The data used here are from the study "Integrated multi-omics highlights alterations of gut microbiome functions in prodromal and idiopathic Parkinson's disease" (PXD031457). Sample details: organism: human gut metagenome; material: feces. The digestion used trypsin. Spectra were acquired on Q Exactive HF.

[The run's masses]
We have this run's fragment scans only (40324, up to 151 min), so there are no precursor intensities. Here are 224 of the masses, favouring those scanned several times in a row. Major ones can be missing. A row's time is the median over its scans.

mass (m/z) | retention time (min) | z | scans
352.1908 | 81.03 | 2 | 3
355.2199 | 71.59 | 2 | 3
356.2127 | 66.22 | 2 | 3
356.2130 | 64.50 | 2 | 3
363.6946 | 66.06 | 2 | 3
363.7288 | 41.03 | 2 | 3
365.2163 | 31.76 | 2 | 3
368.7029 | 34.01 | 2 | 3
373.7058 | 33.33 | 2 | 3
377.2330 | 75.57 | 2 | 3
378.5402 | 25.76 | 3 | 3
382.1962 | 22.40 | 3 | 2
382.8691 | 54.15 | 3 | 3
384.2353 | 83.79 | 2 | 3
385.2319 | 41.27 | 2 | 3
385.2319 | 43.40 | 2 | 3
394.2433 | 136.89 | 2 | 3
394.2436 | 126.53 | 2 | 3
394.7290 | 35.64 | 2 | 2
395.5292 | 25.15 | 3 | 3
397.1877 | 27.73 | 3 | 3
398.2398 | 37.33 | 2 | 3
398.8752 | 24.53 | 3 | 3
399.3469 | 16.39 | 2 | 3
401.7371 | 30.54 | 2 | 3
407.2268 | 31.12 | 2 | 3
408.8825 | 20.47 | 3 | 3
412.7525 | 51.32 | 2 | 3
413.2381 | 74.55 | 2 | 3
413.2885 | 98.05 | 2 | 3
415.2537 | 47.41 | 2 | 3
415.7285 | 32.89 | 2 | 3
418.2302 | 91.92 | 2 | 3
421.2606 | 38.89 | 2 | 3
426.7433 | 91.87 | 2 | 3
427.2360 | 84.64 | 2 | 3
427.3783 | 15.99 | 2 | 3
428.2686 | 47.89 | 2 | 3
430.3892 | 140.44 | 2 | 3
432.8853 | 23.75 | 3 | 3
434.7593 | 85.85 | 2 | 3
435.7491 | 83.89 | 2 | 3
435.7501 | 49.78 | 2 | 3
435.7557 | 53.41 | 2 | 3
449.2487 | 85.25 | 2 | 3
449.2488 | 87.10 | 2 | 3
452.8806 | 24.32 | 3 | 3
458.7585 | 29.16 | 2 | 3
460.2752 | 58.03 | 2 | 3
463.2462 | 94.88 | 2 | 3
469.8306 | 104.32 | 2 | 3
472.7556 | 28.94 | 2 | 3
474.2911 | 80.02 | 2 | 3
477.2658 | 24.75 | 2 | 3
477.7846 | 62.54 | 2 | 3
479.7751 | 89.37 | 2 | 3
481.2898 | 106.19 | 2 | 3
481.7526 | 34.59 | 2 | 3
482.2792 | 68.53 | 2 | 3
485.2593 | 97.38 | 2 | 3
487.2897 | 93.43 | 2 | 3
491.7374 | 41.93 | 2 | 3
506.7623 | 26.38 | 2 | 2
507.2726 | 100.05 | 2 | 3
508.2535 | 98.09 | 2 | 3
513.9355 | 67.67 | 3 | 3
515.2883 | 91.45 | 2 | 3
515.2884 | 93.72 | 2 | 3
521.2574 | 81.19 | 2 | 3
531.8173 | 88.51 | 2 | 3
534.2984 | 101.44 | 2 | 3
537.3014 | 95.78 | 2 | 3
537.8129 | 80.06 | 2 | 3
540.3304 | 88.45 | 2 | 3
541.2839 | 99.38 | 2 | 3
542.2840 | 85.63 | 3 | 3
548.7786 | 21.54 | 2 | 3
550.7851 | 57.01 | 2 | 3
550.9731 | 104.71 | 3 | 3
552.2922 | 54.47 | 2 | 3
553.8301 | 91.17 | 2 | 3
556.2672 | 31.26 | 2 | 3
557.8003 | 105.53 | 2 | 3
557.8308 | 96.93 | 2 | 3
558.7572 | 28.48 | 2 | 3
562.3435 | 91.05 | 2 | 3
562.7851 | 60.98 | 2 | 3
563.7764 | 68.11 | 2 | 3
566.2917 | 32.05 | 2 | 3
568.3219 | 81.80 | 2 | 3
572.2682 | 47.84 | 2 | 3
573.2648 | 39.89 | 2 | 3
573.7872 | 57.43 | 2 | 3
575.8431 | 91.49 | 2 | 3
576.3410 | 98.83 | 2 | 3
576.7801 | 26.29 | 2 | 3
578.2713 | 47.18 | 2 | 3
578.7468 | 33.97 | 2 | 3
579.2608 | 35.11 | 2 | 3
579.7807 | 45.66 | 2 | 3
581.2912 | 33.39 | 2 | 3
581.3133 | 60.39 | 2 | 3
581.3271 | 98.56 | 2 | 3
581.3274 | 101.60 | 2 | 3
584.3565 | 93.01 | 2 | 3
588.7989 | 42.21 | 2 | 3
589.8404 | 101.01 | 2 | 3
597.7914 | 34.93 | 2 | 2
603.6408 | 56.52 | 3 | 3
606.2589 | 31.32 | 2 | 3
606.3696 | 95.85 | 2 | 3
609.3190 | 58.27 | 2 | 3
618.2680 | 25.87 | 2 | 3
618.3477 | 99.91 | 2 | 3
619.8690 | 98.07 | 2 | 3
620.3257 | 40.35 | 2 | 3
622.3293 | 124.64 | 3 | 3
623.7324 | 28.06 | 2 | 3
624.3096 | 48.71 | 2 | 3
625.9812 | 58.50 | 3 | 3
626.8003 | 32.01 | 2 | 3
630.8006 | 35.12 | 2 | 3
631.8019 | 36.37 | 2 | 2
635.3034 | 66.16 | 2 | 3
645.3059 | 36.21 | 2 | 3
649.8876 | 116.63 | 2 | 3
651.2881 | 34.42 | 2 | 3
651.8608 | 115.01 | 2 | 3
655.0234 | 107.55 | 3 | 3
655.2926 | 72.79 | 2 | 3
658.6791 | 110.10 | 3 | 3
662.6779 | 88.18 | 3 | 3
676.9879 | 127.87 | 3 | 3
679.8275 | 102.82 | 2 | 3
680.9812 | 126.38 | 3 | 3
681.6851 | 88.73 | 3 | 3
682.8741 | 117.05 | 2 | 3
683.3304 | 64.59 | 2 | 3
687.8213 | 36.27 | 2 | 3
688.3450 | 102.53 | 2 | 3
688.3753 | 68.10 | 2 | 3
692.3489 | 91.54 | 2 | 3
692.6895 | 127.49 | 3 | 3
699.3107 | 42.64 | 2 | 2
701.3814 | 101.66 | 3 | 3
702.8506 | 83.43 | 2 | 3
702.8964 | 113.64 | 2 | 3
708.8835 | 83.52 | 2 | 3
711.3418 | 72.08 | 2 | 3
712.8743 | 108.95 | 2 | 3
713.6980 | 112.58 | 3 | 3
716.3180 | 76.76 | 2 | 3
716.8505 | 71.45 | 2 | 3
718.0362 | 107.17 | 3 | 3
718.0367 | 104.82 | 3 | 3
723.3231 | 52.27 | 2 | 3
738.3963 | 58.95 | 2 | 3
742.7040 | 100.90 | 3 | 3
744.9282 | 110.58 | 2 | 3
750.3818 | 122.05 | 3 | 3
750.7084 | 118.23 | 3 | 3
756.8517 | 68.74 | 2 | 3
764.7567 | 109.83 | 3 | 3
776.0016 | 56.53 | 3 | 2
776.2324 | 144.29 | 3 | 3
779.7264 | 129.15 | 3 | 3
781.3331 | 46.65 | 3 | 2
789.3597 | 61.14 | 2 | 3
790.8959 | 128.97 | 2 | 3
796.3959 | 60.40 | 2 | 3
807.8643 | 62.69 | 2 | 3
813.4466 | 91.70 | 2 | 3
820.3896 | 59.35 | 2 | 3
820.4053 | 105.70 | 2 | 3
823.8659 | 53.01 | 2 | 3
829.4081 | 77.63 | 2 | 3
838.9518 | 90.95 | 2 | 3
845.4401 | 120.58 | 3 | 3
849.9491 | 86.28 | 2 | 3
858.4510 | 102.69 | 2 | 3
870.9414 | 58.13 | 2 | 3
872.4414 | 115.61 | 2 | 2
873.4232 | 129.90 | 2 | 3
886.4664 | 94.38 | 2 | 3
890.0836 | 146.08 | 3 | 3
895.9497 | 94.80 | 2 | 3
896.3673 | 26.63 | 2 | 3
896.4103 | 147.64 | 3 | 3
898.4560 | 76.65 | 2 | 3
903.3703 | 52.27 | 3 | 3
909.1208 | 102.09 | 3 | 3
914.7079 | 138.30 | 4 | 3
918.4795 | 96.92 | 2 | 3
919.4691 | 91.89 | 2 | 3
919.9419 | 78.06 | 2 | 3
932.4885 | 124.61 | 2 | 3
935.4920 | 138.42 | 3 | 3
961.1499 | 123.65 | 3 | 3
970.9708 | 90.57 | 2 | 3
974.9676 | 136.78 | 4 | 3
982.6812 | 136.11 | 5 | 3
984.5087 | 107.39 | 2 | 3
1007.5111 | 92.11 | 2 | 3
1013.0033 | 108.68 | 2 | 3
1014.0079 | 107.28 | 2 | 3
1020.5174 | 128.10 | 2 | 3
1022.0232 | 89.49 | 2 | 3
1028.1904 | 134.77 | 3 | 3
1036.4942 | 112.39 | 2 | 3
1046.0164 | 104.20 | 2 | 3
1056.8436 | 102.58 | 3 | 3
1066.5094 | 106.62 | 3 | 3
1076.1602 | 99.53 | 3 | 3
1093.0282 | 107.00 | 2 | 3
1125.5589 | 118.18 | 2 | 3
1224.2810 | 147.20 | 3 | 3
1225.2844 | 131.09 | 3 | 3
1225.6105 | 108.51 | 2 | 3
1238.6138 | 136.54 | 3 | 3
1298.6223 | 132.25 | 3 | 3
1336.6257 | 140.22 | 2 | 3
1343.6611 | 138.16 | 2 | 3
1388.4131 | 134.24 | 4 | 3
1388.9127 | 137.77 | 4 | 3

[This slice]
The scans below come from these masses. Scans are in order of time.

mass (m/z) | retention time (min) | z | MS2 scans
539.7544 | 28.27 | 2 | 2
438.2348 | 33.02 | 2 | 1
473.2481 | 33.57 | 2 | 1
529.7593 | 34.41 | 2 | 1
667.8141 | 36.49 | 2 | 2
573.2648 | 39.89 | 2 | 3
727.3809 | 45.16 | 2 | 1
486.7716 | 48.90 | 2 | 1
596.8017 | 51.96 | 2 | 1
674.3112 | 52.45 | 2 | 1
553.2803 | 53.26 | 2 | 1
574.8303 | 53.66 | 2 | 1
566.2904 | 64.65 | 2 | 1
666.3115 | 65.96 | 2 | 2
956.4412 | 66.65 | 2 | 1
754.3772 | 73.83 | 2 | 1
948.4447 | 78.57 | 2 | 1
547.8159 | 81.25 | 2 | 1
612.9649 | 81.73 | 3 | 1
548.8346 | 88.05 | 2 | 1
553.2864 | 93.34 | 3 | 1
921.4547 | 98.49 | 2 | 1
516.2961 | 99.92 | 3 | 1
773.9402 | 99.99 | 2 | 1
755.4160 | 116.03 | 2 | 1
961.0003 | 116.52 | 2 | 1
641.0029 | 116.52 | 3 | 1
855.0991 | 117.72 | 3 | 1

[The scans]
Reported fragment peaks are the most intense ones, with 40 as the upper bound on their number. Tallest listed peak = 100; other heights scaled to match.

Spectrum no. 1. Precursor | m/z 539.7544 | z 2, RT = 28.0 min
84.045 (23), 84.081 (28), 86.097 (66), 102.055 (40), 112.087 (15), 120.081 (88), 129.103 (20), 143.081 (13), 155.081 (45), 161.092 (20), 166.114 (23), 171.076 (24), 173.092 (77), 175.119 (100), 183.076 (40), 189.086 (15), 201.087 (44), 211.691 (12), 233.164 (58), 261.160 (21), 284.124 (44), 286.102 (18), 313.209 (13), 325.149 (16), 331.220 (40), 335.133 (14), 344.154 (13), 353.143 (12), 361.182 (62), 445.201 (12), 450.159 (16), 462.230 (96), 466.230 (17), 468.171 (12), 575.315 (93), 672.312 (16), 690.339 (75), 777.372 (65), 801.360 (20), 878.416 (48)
Fragment assignments: 175.119 -> y1; 361.182 -> y3; 462.230 -> y4; 575.315 -> y5; 690.339 -> y6; 777.372 -> y7; 878.416 -> y8; 201.087 -> b2; 344.154 -> y3-NH3; 445.201 -> y4-NH3; 466.230 -> y9-H2O^2; 183.076 -> b2-H2O; 284.124 -> b3-H2O; 102.055 -> a1; 173.092 -> a2; 161.092 -> internal TS-CO; 171.076 -> internal TS-H2O; 189.086 -> internal TS; 84.045 -> imm(E-H2O); 86.097 -> imm(L/I); 112.087 -> imm(R-NH3)
Suggested sequence: EATSDLTGER
Probability: 99%

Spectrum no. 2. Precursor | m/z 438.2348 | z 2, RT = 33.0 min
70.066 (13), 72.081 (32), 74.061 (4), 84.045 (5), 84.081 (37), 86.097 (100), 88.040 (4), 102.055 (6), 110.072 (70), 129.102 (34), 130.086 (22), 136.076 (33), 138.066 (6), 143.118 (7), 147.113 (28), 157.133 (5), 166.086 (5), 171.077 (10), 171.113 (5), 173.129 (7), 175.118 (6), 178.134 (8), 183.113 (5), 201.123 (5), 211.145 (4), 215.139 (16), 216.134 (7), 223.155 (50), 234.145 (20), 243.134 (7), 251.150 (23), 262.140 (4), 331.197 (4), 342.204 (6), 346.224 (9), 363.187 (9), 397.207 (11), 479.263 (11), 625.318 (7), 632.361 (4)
Fragment assignments: 147.113 -> y1; 234.145 -> y2; 397.207 -> y3; 625.318 -> y5; 251.150 -> b2; 479.263 -> b4; 129.102 -> y1-H2O; 130.086 -> y1-NH3; 216.134 -> y2-H2O; 346.224 -> b3-H2O; 223.155 -> a2; 342.204 -> internal ILD; 84.081 -> imm(K-NH3); 86.097 -> imm(L/I); 88.040 -> imm(D); 110.072 -> imm(H); 136.076 -> imm(Y)
Suggested sequence: HILDYSK
Probability: 95%

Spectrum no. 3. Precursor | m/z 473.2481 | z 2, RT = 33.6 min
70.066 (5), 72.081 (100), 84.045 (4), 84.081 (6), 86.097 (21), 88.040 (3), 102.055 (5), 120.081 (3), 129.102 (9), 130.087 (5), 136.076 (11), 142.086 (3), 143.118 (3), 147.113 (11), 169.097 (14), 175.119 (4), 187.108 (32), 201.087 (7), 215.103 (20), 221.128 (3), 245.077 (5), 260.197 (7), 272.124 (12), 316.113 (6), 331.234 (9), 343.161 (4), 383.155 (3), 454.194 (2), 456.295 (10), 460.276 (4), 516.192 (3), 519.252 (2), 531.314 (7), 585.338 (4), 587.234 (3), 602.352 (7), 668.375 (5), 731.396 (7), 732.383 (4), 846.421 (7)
Fragment assignments: 147.113 -> y1; 260.197 -> y2; 331.234 -> y3; 460.276 -> y4; 531.314 -> y5; 602.352 -> y6; 731.396 -> y7; 846.421 -> y8; 215.103 -> b2; 129.102 -> y1-H2O; 130.087 -> y1-NH3; 187.108 -> a2; 201.087 -> internal EA; 245.077 -> internal DE; 272.124 -> internal EAA; 316.113 -> internal DEA; 343.161 -> internal AAEA; 72.081 -> imm(V); 84.045 -> imm(E-H2O); 84.081 -> imm(K-NH3); 86.097 -> imm(L/I); 88.040 -> imm(D); 102.055 -> imm(E)
Suggested sequence: VDEAAEALK
Probability: 99%

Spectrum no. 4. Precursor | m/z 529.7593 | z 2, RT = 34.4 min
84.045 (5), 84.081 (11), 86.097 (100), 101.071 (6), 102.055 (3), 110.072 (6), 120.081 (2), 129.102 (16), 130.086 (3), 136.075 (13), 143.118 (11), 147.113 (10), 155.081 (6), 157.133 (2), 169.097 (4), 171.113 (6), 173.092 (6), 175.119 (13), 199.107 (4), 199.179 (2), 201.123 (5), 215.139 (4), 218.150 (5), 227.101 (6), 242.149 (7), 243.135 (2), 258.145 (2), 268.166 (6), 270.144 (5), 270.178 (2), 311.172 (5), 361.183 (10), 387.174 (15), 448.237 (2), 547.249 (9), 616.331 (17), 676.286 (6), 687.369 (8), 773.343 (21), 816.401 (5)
Fragment assignments: 175.119 -> y1; 361.183 -> y3; 547.249 -> y5; 676.286 -> y6; 773.343 -> y7; 387.174 -> y7^2; 173.092 -> b2; 155.081 -> b2-H2O; 268.166 -> b3-H2O; 199.107 -> internal PE-CO; 215.139 -> internal TL; 227.101 -> internal PE; 84.045 -> imm(E-H2O); 86.097 -> imm(L/I); 102.055 -> imm(E)
Suggested sequence: ATLPEADGER
Probability: 95%

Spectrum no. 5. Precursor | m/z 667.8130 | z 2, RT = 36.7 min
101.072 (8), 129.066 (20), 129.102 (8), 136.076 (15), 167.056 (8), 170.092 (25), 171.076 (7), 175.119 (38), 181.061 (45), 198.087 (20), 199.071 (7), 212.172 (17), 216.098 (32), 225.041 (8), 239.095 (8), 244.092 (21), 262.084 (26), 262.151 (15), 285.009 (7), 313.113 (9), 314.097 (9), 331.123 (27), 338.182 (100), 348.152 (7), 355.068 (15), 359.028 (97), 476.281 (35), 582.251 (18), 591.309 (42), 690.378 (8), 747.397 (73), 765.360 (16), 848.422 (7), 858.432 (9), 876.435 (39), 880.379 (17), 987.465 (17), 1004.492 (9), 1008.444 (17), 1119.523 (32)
Fragment assignments: nothing assigned
Suggested sequence: no peptide assigned

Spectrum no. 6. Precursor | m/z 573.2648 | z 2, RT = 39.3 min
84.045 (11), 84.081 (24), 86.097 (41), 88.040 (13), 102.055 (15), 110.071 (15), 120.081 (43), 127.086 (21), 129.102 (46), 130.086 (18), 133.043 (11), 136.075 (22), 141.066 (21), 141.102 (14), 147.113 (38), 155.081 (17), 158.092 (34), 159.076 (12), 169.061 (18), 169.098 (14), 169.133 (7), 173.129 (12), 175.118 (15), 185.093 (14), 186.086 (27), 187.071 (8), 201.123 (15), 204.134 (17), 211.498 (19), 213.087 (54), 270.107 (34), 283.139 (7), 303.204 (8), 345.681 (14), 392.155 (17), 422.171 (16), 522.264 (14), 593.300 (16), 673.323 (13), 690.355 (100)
Fragment assignments: 147.113 -> y1; 522.264 -> y4; 593.300 -> y5; 690.355 -> y6; 345.681 -> y6^2; 187.071 -> b2; 129.102 -> y1-H2O; 130.086 -> y1-NH3; 673.323 -> y6-NH3; 169.061 -> b2-H2O; 102.055 -> a1; 159.076 -> a2; 270.107 -> internal GPD; 283.139 -> internal PAN; 84.045 -> imm(E-H2O); 84.081 -> imm(K-NH3); 88.040 -> imm(D); 120.081 -> imm(F)
Suggested sequence: EGGPDPANNFK
Probability: 95%

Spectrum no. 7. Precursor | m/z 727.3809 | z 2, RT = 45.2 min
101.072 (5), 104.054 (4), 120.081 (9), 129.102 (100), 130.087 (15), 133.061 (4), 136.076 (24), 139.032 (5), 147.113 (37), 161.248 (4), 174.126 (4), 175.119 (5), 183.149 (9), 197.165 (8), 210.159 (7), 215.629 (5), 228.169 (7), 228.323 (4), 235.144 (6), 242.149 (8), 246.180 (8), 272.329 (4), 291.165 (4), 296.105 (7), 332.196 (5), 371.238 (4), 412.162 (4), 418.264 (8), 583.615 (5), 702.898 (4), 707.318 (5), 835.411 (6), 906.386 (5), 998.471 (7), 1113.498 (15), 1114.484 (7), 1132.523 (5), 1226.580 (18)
Fragment assignments: 147.113 -> y1; 246.180 -> y2; 418.264 -> y4; 835.411 -> y8; 998.471 -> y9; 1113.498 -> y10; 1226.580 -> y11; 228.169 -> b2; 129.102 -> y1-H2O; 130.087 -> y1-NH3; 210.159 -> b2-H2O; 136.076 -> imm(Y); 1114.484 -> y10 13C
Suggested sequence: KVLDYNTSDTAVK
Probability: 99%

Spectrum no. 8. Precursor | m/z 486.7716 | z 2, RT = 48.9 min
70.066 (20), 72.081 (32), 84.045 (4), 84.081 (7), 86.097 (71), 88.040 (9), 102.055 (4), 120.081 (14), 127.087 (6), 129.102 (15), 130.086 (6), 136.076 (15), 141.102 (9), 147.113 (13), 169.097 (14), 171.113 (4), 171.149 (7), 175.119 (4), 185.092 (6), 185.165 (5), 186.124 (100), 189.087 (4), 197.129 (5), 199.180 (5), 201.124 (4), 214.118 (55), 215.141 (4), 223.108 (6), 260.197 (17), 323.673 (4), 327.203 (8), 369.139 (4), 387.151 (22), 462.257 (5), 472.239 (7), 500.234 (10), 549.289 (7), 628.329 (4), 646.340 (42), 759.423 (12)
Fragment assignments: 147.113 -> y1; 260.197 -> y2; 462.257 -> y4; 549.289 -> y5; 646.340 -> y6; 323.673 -> y6^2; 759.423 -> y7; 214.118 -> b2; 327.203 -> b3; 129.102 -> y1-H2O; 130.086 -> y1-NH3; 628.329 -> y6-H2O; 186.124 -> a2; 185.092 -> internal PS; 387.151 -> internal PSSD; 500.234 -> internal PSSDL; 70.066 -> imm(P); 72.081 -> imm(V); 84.081 -> imm(K-NH3); 86.097 -> imm(L/I); 88.040 -> imm(D)
Suggested sequence: NVIPSSDLK
Probability: 98%

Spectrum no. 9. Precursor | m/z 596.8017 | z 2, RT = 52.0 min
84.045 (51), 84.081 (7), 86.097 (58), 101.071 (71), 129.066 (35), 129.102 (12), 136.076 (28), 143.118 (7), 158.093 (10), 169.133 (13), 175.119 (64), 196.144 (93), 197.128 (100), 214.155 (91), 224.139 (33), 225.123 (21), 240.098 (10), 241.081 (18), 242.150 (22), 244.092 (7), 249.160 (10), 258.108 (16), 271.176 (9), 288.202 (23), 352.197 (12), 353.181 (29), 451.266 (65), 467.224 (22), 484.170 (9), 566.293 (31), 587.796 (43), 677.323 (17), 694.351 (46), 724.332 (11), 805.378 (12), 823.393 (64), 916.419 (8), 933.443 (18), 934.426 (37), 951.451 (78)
Fragment assignments: 175.119 -> y1; 288.202 -> y2; 451.266 -> y3; 566.293 -> y4; 694.351 -> y5; 951.451 -> y8; 242.150 -> b2; 158.093 -> y1-NH3; 271.176 -> y2-NH3; 677.323 -> y5-NH3; 805.378 -> y7-NH3; 933.443 -> y8-H2O; 934.426 -> y8-NH3; 467.224 -> y8-H2O^2; 224.139 -> b2-H2O; 225.123 -> b2-NH3; 353.181 -> b3-H2O; 101.071 -> a1; 214.155 -> a2; 587.796 -> precursor-H2O^2; 129.066 -> internal GA; 240.098 -> internal EGA-H2O; 244.092 -> internal QD; 258.108 -> internal EGA; 84.045 -> imm(E-H2O); 86.097 -> imm(L/I); 136.076 -> imm(Y)
Suggested sequence: QLEGAQDYIR
Probability: 99%

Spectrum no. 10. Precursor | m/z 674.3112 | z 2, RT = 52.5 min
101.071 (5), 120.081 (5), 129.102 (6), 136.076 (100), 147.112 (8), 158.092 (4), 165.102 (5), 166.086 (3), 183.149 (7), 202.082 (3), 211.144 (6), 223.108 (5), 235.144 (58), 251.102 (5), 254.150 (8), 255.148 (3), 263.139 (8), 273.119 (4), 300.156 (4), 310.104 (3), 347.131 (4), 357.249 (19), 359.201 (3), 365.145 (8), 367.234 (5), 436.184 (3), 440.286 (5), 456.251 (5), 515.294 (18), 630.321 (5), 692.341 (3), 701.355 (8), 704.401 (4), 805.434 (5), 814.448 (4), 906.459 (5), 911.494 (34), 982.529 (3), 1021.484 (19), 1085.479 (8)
Fragment assignments: 147.112 -> y1; 357.249 -> y3; 1085.479 -> y9; 263.139 -> b2; 129.102 -> y1-H2O; 440.286 -> y4-CH4SO; 704.401 -> y6-CH4SO; 906.459 -> y8-CH4SO; 1021.484 -> y9-CH4SO; 235.144 -> a2; 183.149 -> internal PI-CO; 211.144 -> internal PI; 136.076 -> imm(Y)
Suggested sequence: YVDSDYTM[+15.9949]PIK
Probability: 90%

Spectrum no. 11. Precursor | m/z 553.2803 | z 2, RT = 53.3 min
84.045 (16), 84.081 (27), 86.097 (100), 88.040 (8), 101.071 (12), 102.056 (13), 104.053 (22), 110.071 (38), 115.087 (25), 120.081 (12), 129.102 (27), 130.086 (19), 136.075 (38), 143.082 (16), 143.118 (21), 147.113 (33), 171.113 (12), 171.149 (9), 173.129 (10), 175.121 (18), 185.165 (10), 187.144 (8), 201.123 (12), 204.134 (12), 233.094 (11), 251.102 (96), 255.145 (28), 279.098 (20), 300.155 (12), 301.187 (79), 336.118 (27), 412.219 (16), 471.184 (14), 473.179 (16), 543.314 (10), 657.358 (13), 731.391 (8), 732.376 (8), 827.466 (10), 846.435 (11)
Fragment assignments: 147.113 -> y1; 204.134 -> y2; 301.187 -> y3; 657.358 -> y6; 827.466 -> y8; 279.098 -> b2; 336.118 -> b3; 129.102 -> y1-H2O; 130.086 -> y1-NH3; 412.219 -> y4-NH3; 88.040 -> a1; 251.102 -> a2; 143.118 -> internal GI-CO; 171.113 -> internal GI; 300.155 -> internal GIE; 84.045 -> imm(E-H2O); 84.081 -> imm(K-NH3); 86.097 -> imm(L/I); 101.071 -> imm(Q); 102.056 -> imm(E); 136.075 -> imm(Y)
Suggested sequence: DYGIEVQPGK
Probability: 99%

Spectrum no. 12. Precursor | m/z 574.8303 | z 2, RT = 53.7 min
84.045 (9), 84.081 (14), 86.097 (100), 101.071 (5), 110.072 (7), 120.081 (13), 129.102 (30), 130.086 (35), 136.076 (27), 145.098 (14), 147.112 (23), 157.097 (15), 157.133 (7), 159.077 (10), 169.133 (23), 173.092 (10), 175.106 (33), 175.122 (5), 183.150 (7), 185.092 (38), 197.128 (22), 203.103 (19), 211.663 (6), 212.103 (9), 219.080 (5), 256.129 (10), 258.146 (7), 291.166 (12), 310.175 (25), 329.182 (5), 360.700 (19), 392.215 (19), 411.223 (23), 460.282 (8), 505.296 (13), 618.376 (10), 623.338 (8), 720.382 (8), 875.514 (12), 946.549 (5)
Fragment assignments: nothing assigned
Suggested sequence: no peptide assigned

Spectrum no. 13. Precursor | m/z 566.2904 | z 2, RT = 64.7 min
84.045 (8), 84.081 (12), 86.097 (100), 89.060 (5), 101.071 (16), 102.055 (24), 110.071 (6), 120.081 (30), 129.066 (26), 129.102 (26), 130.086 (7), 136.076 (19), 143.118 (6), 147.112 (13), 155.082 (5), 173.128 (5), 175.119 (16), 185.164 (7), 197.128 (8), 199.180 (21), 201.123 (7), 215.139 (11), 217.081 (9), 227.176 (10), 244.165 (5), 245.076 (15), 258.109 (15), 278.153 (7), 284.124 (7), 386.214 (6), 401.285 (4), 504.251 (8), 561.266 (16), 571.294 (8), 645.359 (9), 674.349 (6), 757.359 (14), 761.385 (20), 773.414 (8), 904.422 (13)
Fragment assignments: 147.112 -> y1; 278.153 -> y2; 504.251 -> y4; 561.266 -> y5; 674.349 -> y6; 761.385 -> y7; 129.066 -> b2; 258.109 -> b3; 129.102 -> y1-H2O; 130.086 -> y1-NH3; 101.071 -> a2; 155.082 -> internal GP; 173.128 -> internal IS-CO; 201.123 -> internal IS; 284.124 -> internal GPE; 84.045 -> imm(E-H2O); 84.081 -> imm(K-NH3); 86.097 -> imm(L/I); 102.055 -> imm(E)
Suggested sequence: GAEISLGPEMK
Probability: 99%

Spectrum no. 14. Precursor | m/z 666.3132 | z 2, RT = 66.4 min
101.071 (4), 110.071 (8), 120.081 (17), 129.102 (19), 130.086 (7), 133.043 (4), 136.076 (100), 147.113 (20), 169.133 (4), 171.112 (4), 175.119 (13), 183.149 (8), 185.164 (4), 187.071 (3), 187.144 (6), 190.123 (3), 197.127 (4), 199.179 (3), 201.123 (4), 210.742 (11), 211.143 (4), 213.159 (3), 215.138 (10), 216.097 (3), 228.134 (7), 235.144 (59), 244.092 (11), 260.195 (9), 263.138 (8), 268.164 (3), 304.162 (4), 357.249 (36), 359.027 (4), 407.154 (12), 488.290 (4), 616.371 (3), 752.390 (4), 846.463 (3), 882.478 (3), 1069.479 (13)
Against scan 10, this peptide measures about 16.00 Da lighter. Shared peaks include that scan's b2, y1 and y3. Moved by the same mass: that scan's y9 to 1069.479.
Fragment assignments: 147.113 -> y1; 260.195 -> y2; 357.249 -> y3; 488.290 -> y4; 752.390 -> y6; 1069.479 -> y9; 263.138 -> b2; 129.102 -> y1-H2O; 130.086 -> y1-NH3; 235.144 -> a2; 183.149 -> internal PI-CO; 211.143 -> internal PI; 136.076 -> imm(Y)
Suggested sequence: YVDSDYTMPIK
Probability: 99%

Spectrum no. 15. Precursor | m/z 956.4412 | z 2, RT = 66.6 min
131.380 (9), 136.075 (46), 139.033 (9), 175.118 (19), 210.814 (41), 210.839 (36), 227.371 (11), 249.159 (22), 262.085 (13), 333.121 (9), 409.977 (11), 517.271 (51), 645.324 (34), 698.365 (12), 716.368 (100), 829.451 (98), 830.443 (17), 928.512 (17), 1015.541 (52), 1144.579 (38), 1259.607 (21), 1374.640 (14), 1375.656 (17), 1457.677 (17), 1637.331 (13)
Fragment assignments: 175.118 -> y1; 517.271 -> y5; 645.324 -> y6; 716.368 -> y7; 829.451 -> y8; 928.512 -> y9; 1015.541 -> y10; 1144.579 -> y11; 1259.607 -> y12; 1374.640 -> y13; 698.365 -> y7-H2O; 1457.677 -> y14-CH4SO; 249.159 -> a2; 262.085 -> internal NM[+15.9949]; 136.075 -> imm(Y); 830.443 -> y8 13C; 1375.656 -> y13 13C
Suggested sequence: LYNM[+15.9949]DDESVLAQGGVER
Probability: 99%

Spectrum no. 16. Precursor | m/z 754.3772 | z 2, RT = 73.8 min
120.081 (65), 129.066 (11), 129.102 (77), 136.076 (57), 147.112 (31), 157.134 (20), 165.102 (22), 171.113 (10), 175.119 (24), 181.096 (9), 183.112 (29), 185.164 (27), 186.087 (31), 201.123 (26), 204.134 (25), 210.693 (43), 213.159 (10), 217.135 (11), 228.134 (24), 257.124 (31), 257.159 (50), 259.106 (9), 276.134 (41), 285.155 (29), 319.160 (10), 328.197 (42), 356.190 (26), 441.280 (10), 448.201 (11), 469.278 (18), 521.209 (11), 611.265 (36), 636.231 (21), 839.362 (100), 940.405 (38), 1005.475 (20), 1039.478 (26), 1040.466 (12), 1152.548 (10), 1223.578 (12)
Fragment assignments: 147.112 -> y1; 204.134 -> y2; 319.160 -> y3; 448.201 -> y4; 611.265 -> y5; 839.362 -> y7; 940.405 -> y8; 1039.478 -> y9; 1152.548 -> y10; 1223.578 -> y11; 129.066 -> b2; 186.087 -> b3; 285.155 -> b4; 356.190 -> b5; 469.278 -> b6; 129.102 -> y1-H2O; 257.159 -> a4; 328.197 -> a5; 441.280 -> a6; 171.113 -> internal VA; 183.112 -> internal VT-H2O; 185.164 -> internal IV-CO; 201.123 -> internal VT; 213.159 -> internal IV; 228.134 -> internal AGV; 521.209 -> internal PMYE; 636.231 -> internal PMYED; 136.076 -> imm(Y); 1040.466 -> y9 13C
Suggested sequence: GAGVAIVTPMYEDGK
Probability: 99%

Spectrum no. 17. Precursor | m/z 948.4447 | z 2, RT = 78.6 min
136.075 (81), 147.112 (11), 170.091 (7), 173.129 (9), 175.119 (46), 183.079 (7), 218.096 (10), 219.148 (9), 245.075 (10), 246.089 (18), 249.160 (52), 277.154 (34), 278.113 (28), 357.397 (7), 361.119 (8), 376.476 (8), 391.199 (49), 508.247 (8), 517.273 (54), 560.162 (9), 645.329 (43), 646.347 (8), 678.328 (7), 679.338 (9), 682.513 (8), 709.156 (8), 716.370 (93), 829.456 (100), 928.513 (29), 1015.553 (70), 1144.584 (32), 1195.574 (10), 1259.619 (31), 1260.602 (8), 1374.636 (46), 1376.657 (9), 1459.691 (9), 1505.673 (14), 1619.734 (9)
Against scan 15, the neutral mass is about 15.99 Da lighter. The peaks in common include scan 15's y6, y7, y8, y9, y10, y11, y12 and y13.
Fragment assignments: 175.119 -> y1; 517.273 -> y5; 645.329 -> y6; 716.370 -> y7; 829.456 -> y8; 928.513 -> y9; 1015.553 -> y10; 1144.584 -> y11; 1259.619 -> y12; 1374.636 -> y13; 1505.673 -> y14; 1619.734 -> y15; 277.154 -> b2; 391.199 -> b3; 249.160 -> a2; 218.096 -> internal NM-CO; 245.075 -> internal DE; 246.089 -> internal NM; 278.113 -> internal YN; 361.119 -> internal NMD; 136.075 -> imm(Y); 1260.602 -> y12 13C
Suggested sequence: LYNMDDESVLAQGGVER
Probability: 99%

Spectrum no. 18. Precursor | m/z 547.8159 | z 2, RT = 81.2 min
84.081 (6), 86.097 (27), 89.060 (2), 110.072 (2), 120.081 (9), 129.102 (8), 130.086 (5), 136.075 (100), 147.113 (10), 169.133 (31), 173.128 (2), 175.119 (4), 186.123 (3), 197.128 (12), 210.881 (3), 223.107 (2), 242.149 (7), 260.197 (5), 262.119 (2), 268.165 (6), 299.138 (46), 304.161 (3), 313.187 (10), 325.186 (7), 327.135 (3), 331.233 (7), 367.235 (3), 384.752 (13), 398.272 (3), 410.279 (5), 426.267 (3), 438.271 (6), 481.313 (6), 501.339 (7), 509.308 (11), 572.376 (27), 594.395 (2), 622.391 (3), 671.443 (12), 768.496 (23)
Fragment assignments: 147.113 -> y1; 260.197 -> y2; 331.233 -> y3; 501.339 -> y5; 572.376 -> y6; 671.443 -> y7; 768.496 -> y8; 384.752 -> y8^2; 327.135 -> b2; 129.102 -> y1-H2O; 130.086 -> y1-NH3; 299.138 -> a2; 169.133 -> internal PV-CO; 197.128 -> internal PV; 242.149 -> internal AGL; 268.165 -> internal PVA; 313.187 -> internal AGLA; 325.186 -> internal PVAG; 438.271 -> internal PVAGL; 509.308 -> internal PVAGLA; 84.081 -> imm(K-NH3); 86.097 -> imm(L/I); 136.075 -> imm(Y)
Suggested sequence: YYPVAGLALK
Probability: 99%

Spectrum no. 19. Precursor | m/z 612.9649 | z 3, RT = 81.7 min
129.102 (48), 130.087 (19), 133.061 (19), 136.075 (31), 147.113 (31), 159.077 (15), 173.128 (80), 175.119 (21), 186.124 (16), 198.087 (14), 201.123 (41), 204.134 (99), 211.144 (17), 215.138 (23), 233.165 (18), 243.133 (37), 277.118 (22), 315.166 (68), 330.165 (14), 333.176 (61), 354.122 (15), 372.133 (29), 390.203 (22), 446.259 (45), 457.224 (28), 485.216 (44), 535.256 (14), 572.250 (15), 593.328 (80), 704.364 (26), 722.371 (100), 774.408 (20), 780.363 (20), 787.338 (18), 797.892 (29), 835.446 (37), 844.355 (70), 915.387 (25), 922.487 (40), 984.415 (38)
Fragment assignments: 147.113 -> y1; 204.134 -> y2; 333.176 -> y3; 446.259 -> y4; 593.328 -> y5; 722.371 -> y6; 835.446 -> y7; 922.487 -> y8; 372.133 -> b3; 485.216 -> b4; 572.250 -> b5; 787.338 -> b8; 844.355 -> b9; 915.387 -> b10; 129.102 -> y1-H2O; 130.087 -> y1-NH3; 186.124 -> y2-H2O; 315.166 -> y3-H2O; 704.364 -> y6-H2O; 354.122 -> b3-H2O; 780.363 -> b9-CH4SO; 984.415 -> b11-H2O; 457.224 -> a4; 159.077 -> internal TG; 173.128 -> internal IS-CO; 201.123 -> internal IS; 215.138 -> internal LE-CO; 243.133 -> internal LE; 277.118 -> internal EF; 330.165 -> internal SLE; 390.203 -> internal LEF
Suggested sequence: M[+15.9949]SHISTGGGASLEFLEGK
Probability: 99%

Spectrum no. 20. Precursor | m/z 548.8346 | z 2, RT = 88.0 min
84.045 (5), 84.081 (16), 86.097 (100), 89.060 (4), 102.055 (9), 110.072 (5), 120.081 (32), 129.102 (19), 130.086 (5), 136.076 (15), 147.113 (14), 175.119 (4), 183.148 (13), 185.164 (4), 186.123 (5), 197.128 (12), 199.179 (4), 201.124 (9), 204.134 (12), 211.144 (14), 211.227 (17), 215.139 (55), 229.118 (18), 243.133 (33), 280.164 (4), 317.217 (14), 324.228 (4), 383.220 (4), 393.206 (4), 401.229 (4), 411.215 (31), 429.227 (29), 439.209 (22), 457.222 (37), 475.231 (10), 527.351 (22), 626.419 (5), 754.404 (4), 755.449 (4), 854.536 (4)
Fragment assignments: 147.113 -> y1; 204.134 -> y2; 317.217 -> y3; 527.351 -> y5; 626.419 -> y6; 755.449 -> y7; 854.536 -> y8; 243.133 -> b2; 129.102 -> y1-H2O; 130.086 -> y1-NH3; 186.123 -> y2-H2O; 102.055 -> a1; 215.139 -> a2; 183.148 -> internal PI-CO; 197.128 -> internal VP; 201.124 -> internal VE-CO; 211.144 -> internal PI; 229.118 -> internal VE; 324.228 -> internal PII; 84.045 -> imm(E-H2O); 84.081 -> imm(K-NH3); 86.097 -> imm(L/I)
Suggested sequence: ELVEVPIIGK
Probability: 99%

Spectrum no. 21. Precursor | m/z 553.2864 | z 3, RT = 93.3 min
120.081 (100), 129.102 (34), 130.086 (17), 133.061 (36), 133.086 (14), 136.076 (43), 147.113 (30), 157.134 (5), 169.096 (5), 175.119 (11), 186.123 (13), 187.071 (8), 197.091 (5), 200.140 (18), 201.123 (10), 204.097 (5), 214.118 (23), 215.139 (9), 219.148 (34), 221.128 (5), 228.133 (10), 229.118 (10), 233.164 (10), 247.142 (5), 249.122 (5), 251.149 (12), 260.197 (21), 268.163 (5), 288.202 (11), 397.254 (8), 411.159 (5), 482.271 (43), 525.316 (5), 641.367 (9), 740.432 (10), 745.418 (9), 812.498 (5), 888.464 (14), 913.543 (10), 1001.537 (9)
Fragment assignments: 147.113 -> y1; 260.197 -> y2; 888.464 -> y8; 1001.537 -> y9; 247.142 -> b2; 129.102 -> y1-H2O; 130.086 -> y1-NH3; 219.148 -> a2; 411.159 -> internal GESH; 120.081 -> imm(F)
Suggested sequence: VFGESHIDEIAAELK
Probability: 90%

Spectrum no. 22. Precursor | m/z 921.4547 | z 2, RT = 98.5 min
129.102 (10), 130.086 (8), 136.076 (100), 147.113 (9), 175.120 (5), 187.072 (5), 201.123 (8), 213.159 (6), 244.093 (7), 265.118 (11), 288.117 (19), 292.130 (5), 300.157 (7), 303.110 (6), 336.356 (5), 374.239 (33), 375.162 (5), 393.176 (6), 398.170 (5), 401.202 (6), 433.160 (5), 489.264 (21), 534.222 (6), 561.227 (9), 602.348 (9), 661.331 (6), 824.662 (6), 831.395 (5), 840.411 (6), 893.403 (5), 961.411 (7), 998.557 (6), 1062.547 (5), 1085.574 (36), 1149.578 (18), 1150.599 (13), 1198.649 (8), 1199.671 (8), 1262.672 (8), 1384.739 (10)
Fragment assignments: 147.113 -> y1; 374.239 -> y4; 489.264 -> y5; 602.348 -> y6; 1062.547 -> y10; 1149.578 -> y11; 1262.672 -> y12; 292.130 -> b3; 393.176 -> b4; 129.102 -> y1-H2O; 130.086 -> y1-NH3; 998.557 -> y10-CH4SO; 1085.574 -> y11-CH4SO; 1198.649 -> y12-CH4SO; 1384.739 -> y14-CH4SO; 375.162 -> b4-H2O; 561.227 -> b6-H2O; 187.072 -> internal GE; 201.123 -> internal IS; 244.093 -> internal DAG; 265.118 -> internal YT; 288.117 -> internal TGE; 300.157 -> internal GEI; 401.202 -> internal TGEI; 136.076 -> imm(Y); 1150.599 -> y11 13C; 1199.671 -> y12-CH4SO 13C
Suggested sequence: GAYTGEISAEM[+15.9949]LLDAGVK selected as M+1
Probability: 99%

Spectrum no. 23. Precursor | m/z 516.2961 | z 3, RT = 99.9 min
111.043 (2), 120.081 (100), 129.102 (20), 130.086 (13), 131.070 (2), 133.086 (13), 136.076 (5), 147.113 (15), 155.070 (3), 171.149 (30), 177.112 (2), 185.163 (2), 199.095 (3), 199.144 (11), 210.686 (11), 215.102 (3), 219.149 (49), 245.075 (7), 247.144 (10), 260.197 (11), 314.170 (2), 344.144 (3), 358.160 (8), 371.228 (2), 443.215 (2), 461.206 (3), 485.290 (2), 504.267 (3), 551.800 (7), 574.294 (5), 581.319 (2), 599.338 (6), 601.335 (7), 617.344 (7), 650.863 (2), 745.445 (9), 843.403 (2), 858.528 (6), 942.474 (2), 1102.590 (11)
Fragment assignments: 147.113 -> y1; 260.197 -> y2; 504.267 -> y4; 617.344 -> y5; 745.445 -> y6; 858.528 -> y7; 1102.590 -> y9; 551.800 -> y9^2; 601.335 -> y10^2; 650.863 -> y11^2; 247.144 -> b2; 129.102 -> y1-H2O; 130.086 -> y1-NH3; 371.228 -> y3-H2O; 599.338 -> y5-H2O; 485.290 -> y8-H2O^2; 219.149 -> a2; 171.149 -> internal VV-CO; 199.144 -> internal VV; 215.102 -> internal VD; 245.075 -> internal DE; 314.170 -> internal VVD; 344.144 -> internal VDE; 358.160 -> internal DEL; 443.215 -> internal VVDE; 120.081 -> imm(F)
Suggested sequence: FVVVDELKLDEIK
Probability: 99%

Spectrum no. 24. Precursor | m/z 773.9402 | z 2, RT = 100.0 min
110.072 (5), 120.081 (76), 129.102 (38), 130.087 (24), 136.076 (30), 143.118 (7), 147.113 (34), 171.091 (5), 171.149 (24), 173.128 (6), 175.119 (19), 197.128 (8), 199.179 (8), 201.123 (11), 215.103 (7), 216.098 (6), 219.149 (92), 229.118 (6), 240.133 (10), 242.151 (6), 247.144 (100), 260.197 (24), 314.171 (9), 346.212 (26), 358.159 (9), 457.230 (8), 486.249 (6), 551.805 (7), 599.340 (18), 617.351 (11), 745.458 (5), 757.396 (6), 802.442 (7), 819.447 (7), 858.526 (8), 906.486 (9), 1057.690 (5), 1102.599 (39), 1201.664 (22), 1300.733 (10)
The same neutral mass as scan 23, in a different charge state and at about the same time. Recurring here: scan 23's b2, y1, y2, y5, y7, y9 and y9^2.
Fragment assignments: 147.113 -> y1; 260.197 -> y2; 617.351 -> y5; 858.526 -> y7; 1102.599 -> y9; 551.805 -> y9^2; 1201.664 -> y10; 1300.733 -> y11; 247.144 -> b2; 346.212 -> b3; 129.102 -> y1-H2O; 130.087 -> y1-NH3; 486.249 -> y4-H2O; 599.340 -> y5-H2O; 219.149 -> a2; 201.123 -> internal LD-CO; 215.103 -> internal VD; 229.118 -> internal LD; 314.171 -> internal VVD; 358.159 -> internal DEL; 457.230 -> internal VDEL; 120.081 -> imm(F)
Suggested sequence: FVVVDELKLDEIK
Probability: 99%

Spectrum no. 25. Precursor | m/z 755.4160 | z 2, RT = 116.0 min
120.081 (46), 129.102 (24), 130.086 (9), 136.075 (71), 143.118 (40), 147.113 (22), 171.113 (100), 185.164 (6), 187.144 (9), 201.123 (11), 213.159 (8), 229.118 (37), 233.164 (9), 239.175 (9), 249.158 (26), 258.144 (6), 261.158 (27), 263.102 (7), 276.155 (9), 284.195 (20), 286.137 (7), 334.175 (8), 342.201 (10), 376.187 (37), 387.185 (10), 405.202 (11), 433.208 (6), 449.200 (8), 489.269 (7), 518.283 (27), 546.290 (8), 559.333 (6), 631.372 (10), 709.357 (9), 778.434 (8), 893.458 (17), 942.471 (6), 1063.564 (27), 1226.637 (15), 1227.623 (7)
Fragment assignments: 147.113 -> y1; 276.155 -> y2; 405.202 -> y3; 518.283 -> y4; 631.372 -> y5; 778.434 -> y6; 893.458 -> y7; 1063.564 -> y9; 1226.637 -> y10; 171.113 -> b2; 284.195 -> b3; 129.102 -> y1-H2O; 130.086 -> y1-NH3; 258.144 -> y2-H2O; 387.185 -> y3-H2O; 143.118 -> a2; 201.123 -> internal ID-CO; 229.118 -> internal ID; 233.164 -> internal FL-CO; 261.158 -> internal FL; 263.102 -> internal DF; 286.137 -> internal GID; 334.175 -> internal LYG; 376.187 -> internal IDF; 433.208 -> internal GIDF; 449.200 -> internal YGID; 489.269 -> internal IDFL; 120.081 -> imm(F); 136.075 -> imm(Y); 1227.623 -> y10 13C
Suggested sequence: VALYGIDFLIEEK
Probability: 99%

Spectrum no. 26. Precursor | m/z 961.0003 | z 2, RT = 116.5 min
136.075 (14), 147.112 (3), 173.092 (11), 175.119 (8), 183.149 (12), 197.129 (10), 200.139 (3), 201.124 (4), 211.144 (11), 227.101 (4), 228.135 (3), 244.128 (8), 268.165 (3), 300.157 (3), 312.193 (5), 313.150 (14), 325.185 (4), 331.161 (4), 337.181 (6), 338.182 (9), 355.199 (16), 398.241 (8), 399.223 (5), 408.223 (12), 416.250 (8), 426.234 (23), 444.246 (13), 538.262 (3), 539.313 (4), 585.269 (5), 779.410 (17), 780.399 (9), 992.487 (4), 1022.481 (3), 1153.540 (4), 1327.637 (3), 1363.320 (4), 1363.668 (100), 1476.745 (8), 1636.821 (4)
Fragment assignments: 175.119 -> y1; 338.182 -> y2; 538.262 -> y4; 779.410 -> y6; 1022.481 -> y8; 1153.540 -> y9; 1363.668 -> y11; 1476.745 -> y12; 173.092 -> b2; 244.128 -> b3; 331.161 -> b4; 444.246 -> b5; 313.150 -> b4-H2O; 426.234 -> b5-H2O; 539.313 -> b6-H2O; 416.250 -> a5; 183.149 -> internal IP-CO; 201.124 -> internal SL; 211.144 -> internal IP; 585.269 -> internal PIMQD; 136.075 -> imm(Y)
Suggested sequence: TAASLIPIMQDIQAEYR selected as M+1
Probability: 99%

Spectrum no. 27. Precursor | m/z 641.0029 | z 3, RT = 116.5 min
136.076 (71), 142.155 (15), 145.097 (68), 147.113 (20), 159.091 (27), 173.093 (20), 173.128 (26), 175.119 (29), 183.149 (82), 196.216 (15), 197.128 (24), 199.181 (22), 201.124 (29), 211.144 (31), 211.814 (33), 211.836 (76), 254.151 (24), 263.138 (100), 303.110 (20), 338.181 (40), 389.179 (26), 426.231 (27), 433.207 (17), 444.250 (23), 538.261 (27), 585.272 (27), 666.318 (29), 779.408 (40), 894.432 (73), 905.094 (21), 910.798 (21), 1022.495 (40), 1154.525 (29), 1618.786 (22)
Fragment assignments: 175.119 -> y1; 338.181 -> y2; 538.261 -> y4; 666.318 -> y5; 779.408 -> y6; 894.432 -> y7; 1022.495 -> y8; 173.093 -> b2; 444.250 -> b5; 426.231 -> b5-H2O; 145.097 -> a2; 173.128 -> internal SL-CO; 183.149 -> internal IP-CO; 201.124 -> internal SL; 211.144 -> internal IP; 585.272 -> internal PIMQD; 136.076 -> imm(Y)
Suggested sequence: TAASLIPIMQDIQAEYR selected as M+1
Probability: 99%

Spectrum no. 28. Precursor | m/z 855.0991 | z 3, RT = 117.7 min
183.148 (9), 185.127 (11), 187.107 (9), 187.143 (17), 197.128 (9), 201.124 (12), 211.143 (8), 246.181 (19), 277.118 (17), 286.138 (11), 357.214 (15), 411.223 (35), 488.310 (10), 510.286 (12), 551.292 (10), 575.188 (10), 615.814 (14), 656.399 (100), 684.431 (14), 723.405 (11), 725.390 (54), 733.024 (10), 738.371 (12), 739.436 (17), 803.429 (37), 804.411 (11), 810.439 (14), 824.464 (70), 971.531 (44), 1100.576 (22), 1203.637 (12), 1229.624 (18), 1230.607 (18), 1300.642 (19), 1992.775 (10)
Fragment assignments: 246.181 -> y2; 488.310 -> y4; 656.399 -> y6; 803.429 -> y7; 1230.607 -> y22^2; 725.390 -> b7; 824.464 -> b8; 971.531 -> b9; 1100.576 -> b10; 1229.624 -> b11; 1300.642 -> b12; 357.214 -> y3-H2O; 739.436 -> y7-CH4SO; 185.127 -> internal AL; 277.118 -> internal FE; 411.223 -> internal PALE; 510.286 -> internal PALEV
Suggested sequence: TGRPALEVFEEAMNNVM[+15.9949]PALEVK selected as M+2
Probability: 95%

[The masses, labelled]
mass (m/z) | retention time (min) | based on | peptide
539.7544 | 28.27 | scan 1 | EATSDLTGER
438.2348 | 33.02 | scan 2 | HILDYSK
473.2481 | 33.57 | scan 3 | VDEAAEALK
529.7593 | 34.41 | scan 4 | ATLPEADGER
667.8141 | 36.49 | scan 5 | unknown
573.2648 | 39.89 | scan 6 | EGGPDPANNFK
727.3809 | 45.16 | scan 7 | KVLDYNTSDTAVK
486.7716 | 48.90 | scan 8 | NVIPSSDLK
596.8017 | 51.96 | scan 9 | QLEGAQDYIR
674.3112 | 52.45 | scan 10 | YVDSDYTM[+15.9949]PIK
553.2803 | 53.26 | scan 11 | DYGIEVQPGK
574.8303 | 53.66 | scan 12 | unknown
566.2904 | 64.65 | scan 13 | GAEISLGPEMK
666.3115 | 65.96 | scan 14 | YVDSDYTMPIK
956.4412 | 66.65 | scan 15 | LYNM[+15.9949]DDESVLAQGGVER
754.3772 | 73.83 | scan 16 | GAGVAIVTPMYEDGK
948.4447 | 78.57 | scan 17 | LYNMDDESVLAQGGVER
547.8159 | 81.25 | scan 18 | YYPVAGLALK
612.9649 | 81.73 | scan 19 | M[+15.9949]SHISTGGGASLEFLEGK
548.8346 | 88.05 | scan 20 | ELVEVPIIGK
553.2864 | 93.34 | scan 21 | VFGESHIDEIAAELK
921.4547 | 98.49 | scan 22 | GAYTGEISAEM[+15.9949]LLDAGVK selected as M+1
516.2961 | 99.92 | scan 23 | FVVVDELKLDEIK
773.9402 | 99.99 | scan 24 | FVVVDELKLDEIK
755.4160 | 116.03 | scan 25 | VALYGIDFLIEEK
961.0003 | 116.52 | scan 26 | TAASLIPIMQDIQAEYR selected as M+1
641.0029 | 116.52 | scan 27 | TAASLIPIMQDIQAEYR selected as M+1
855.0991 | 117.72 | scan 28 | TGRPALEVFEEAMNNVM[+15.9949]PALEVK selected as M+2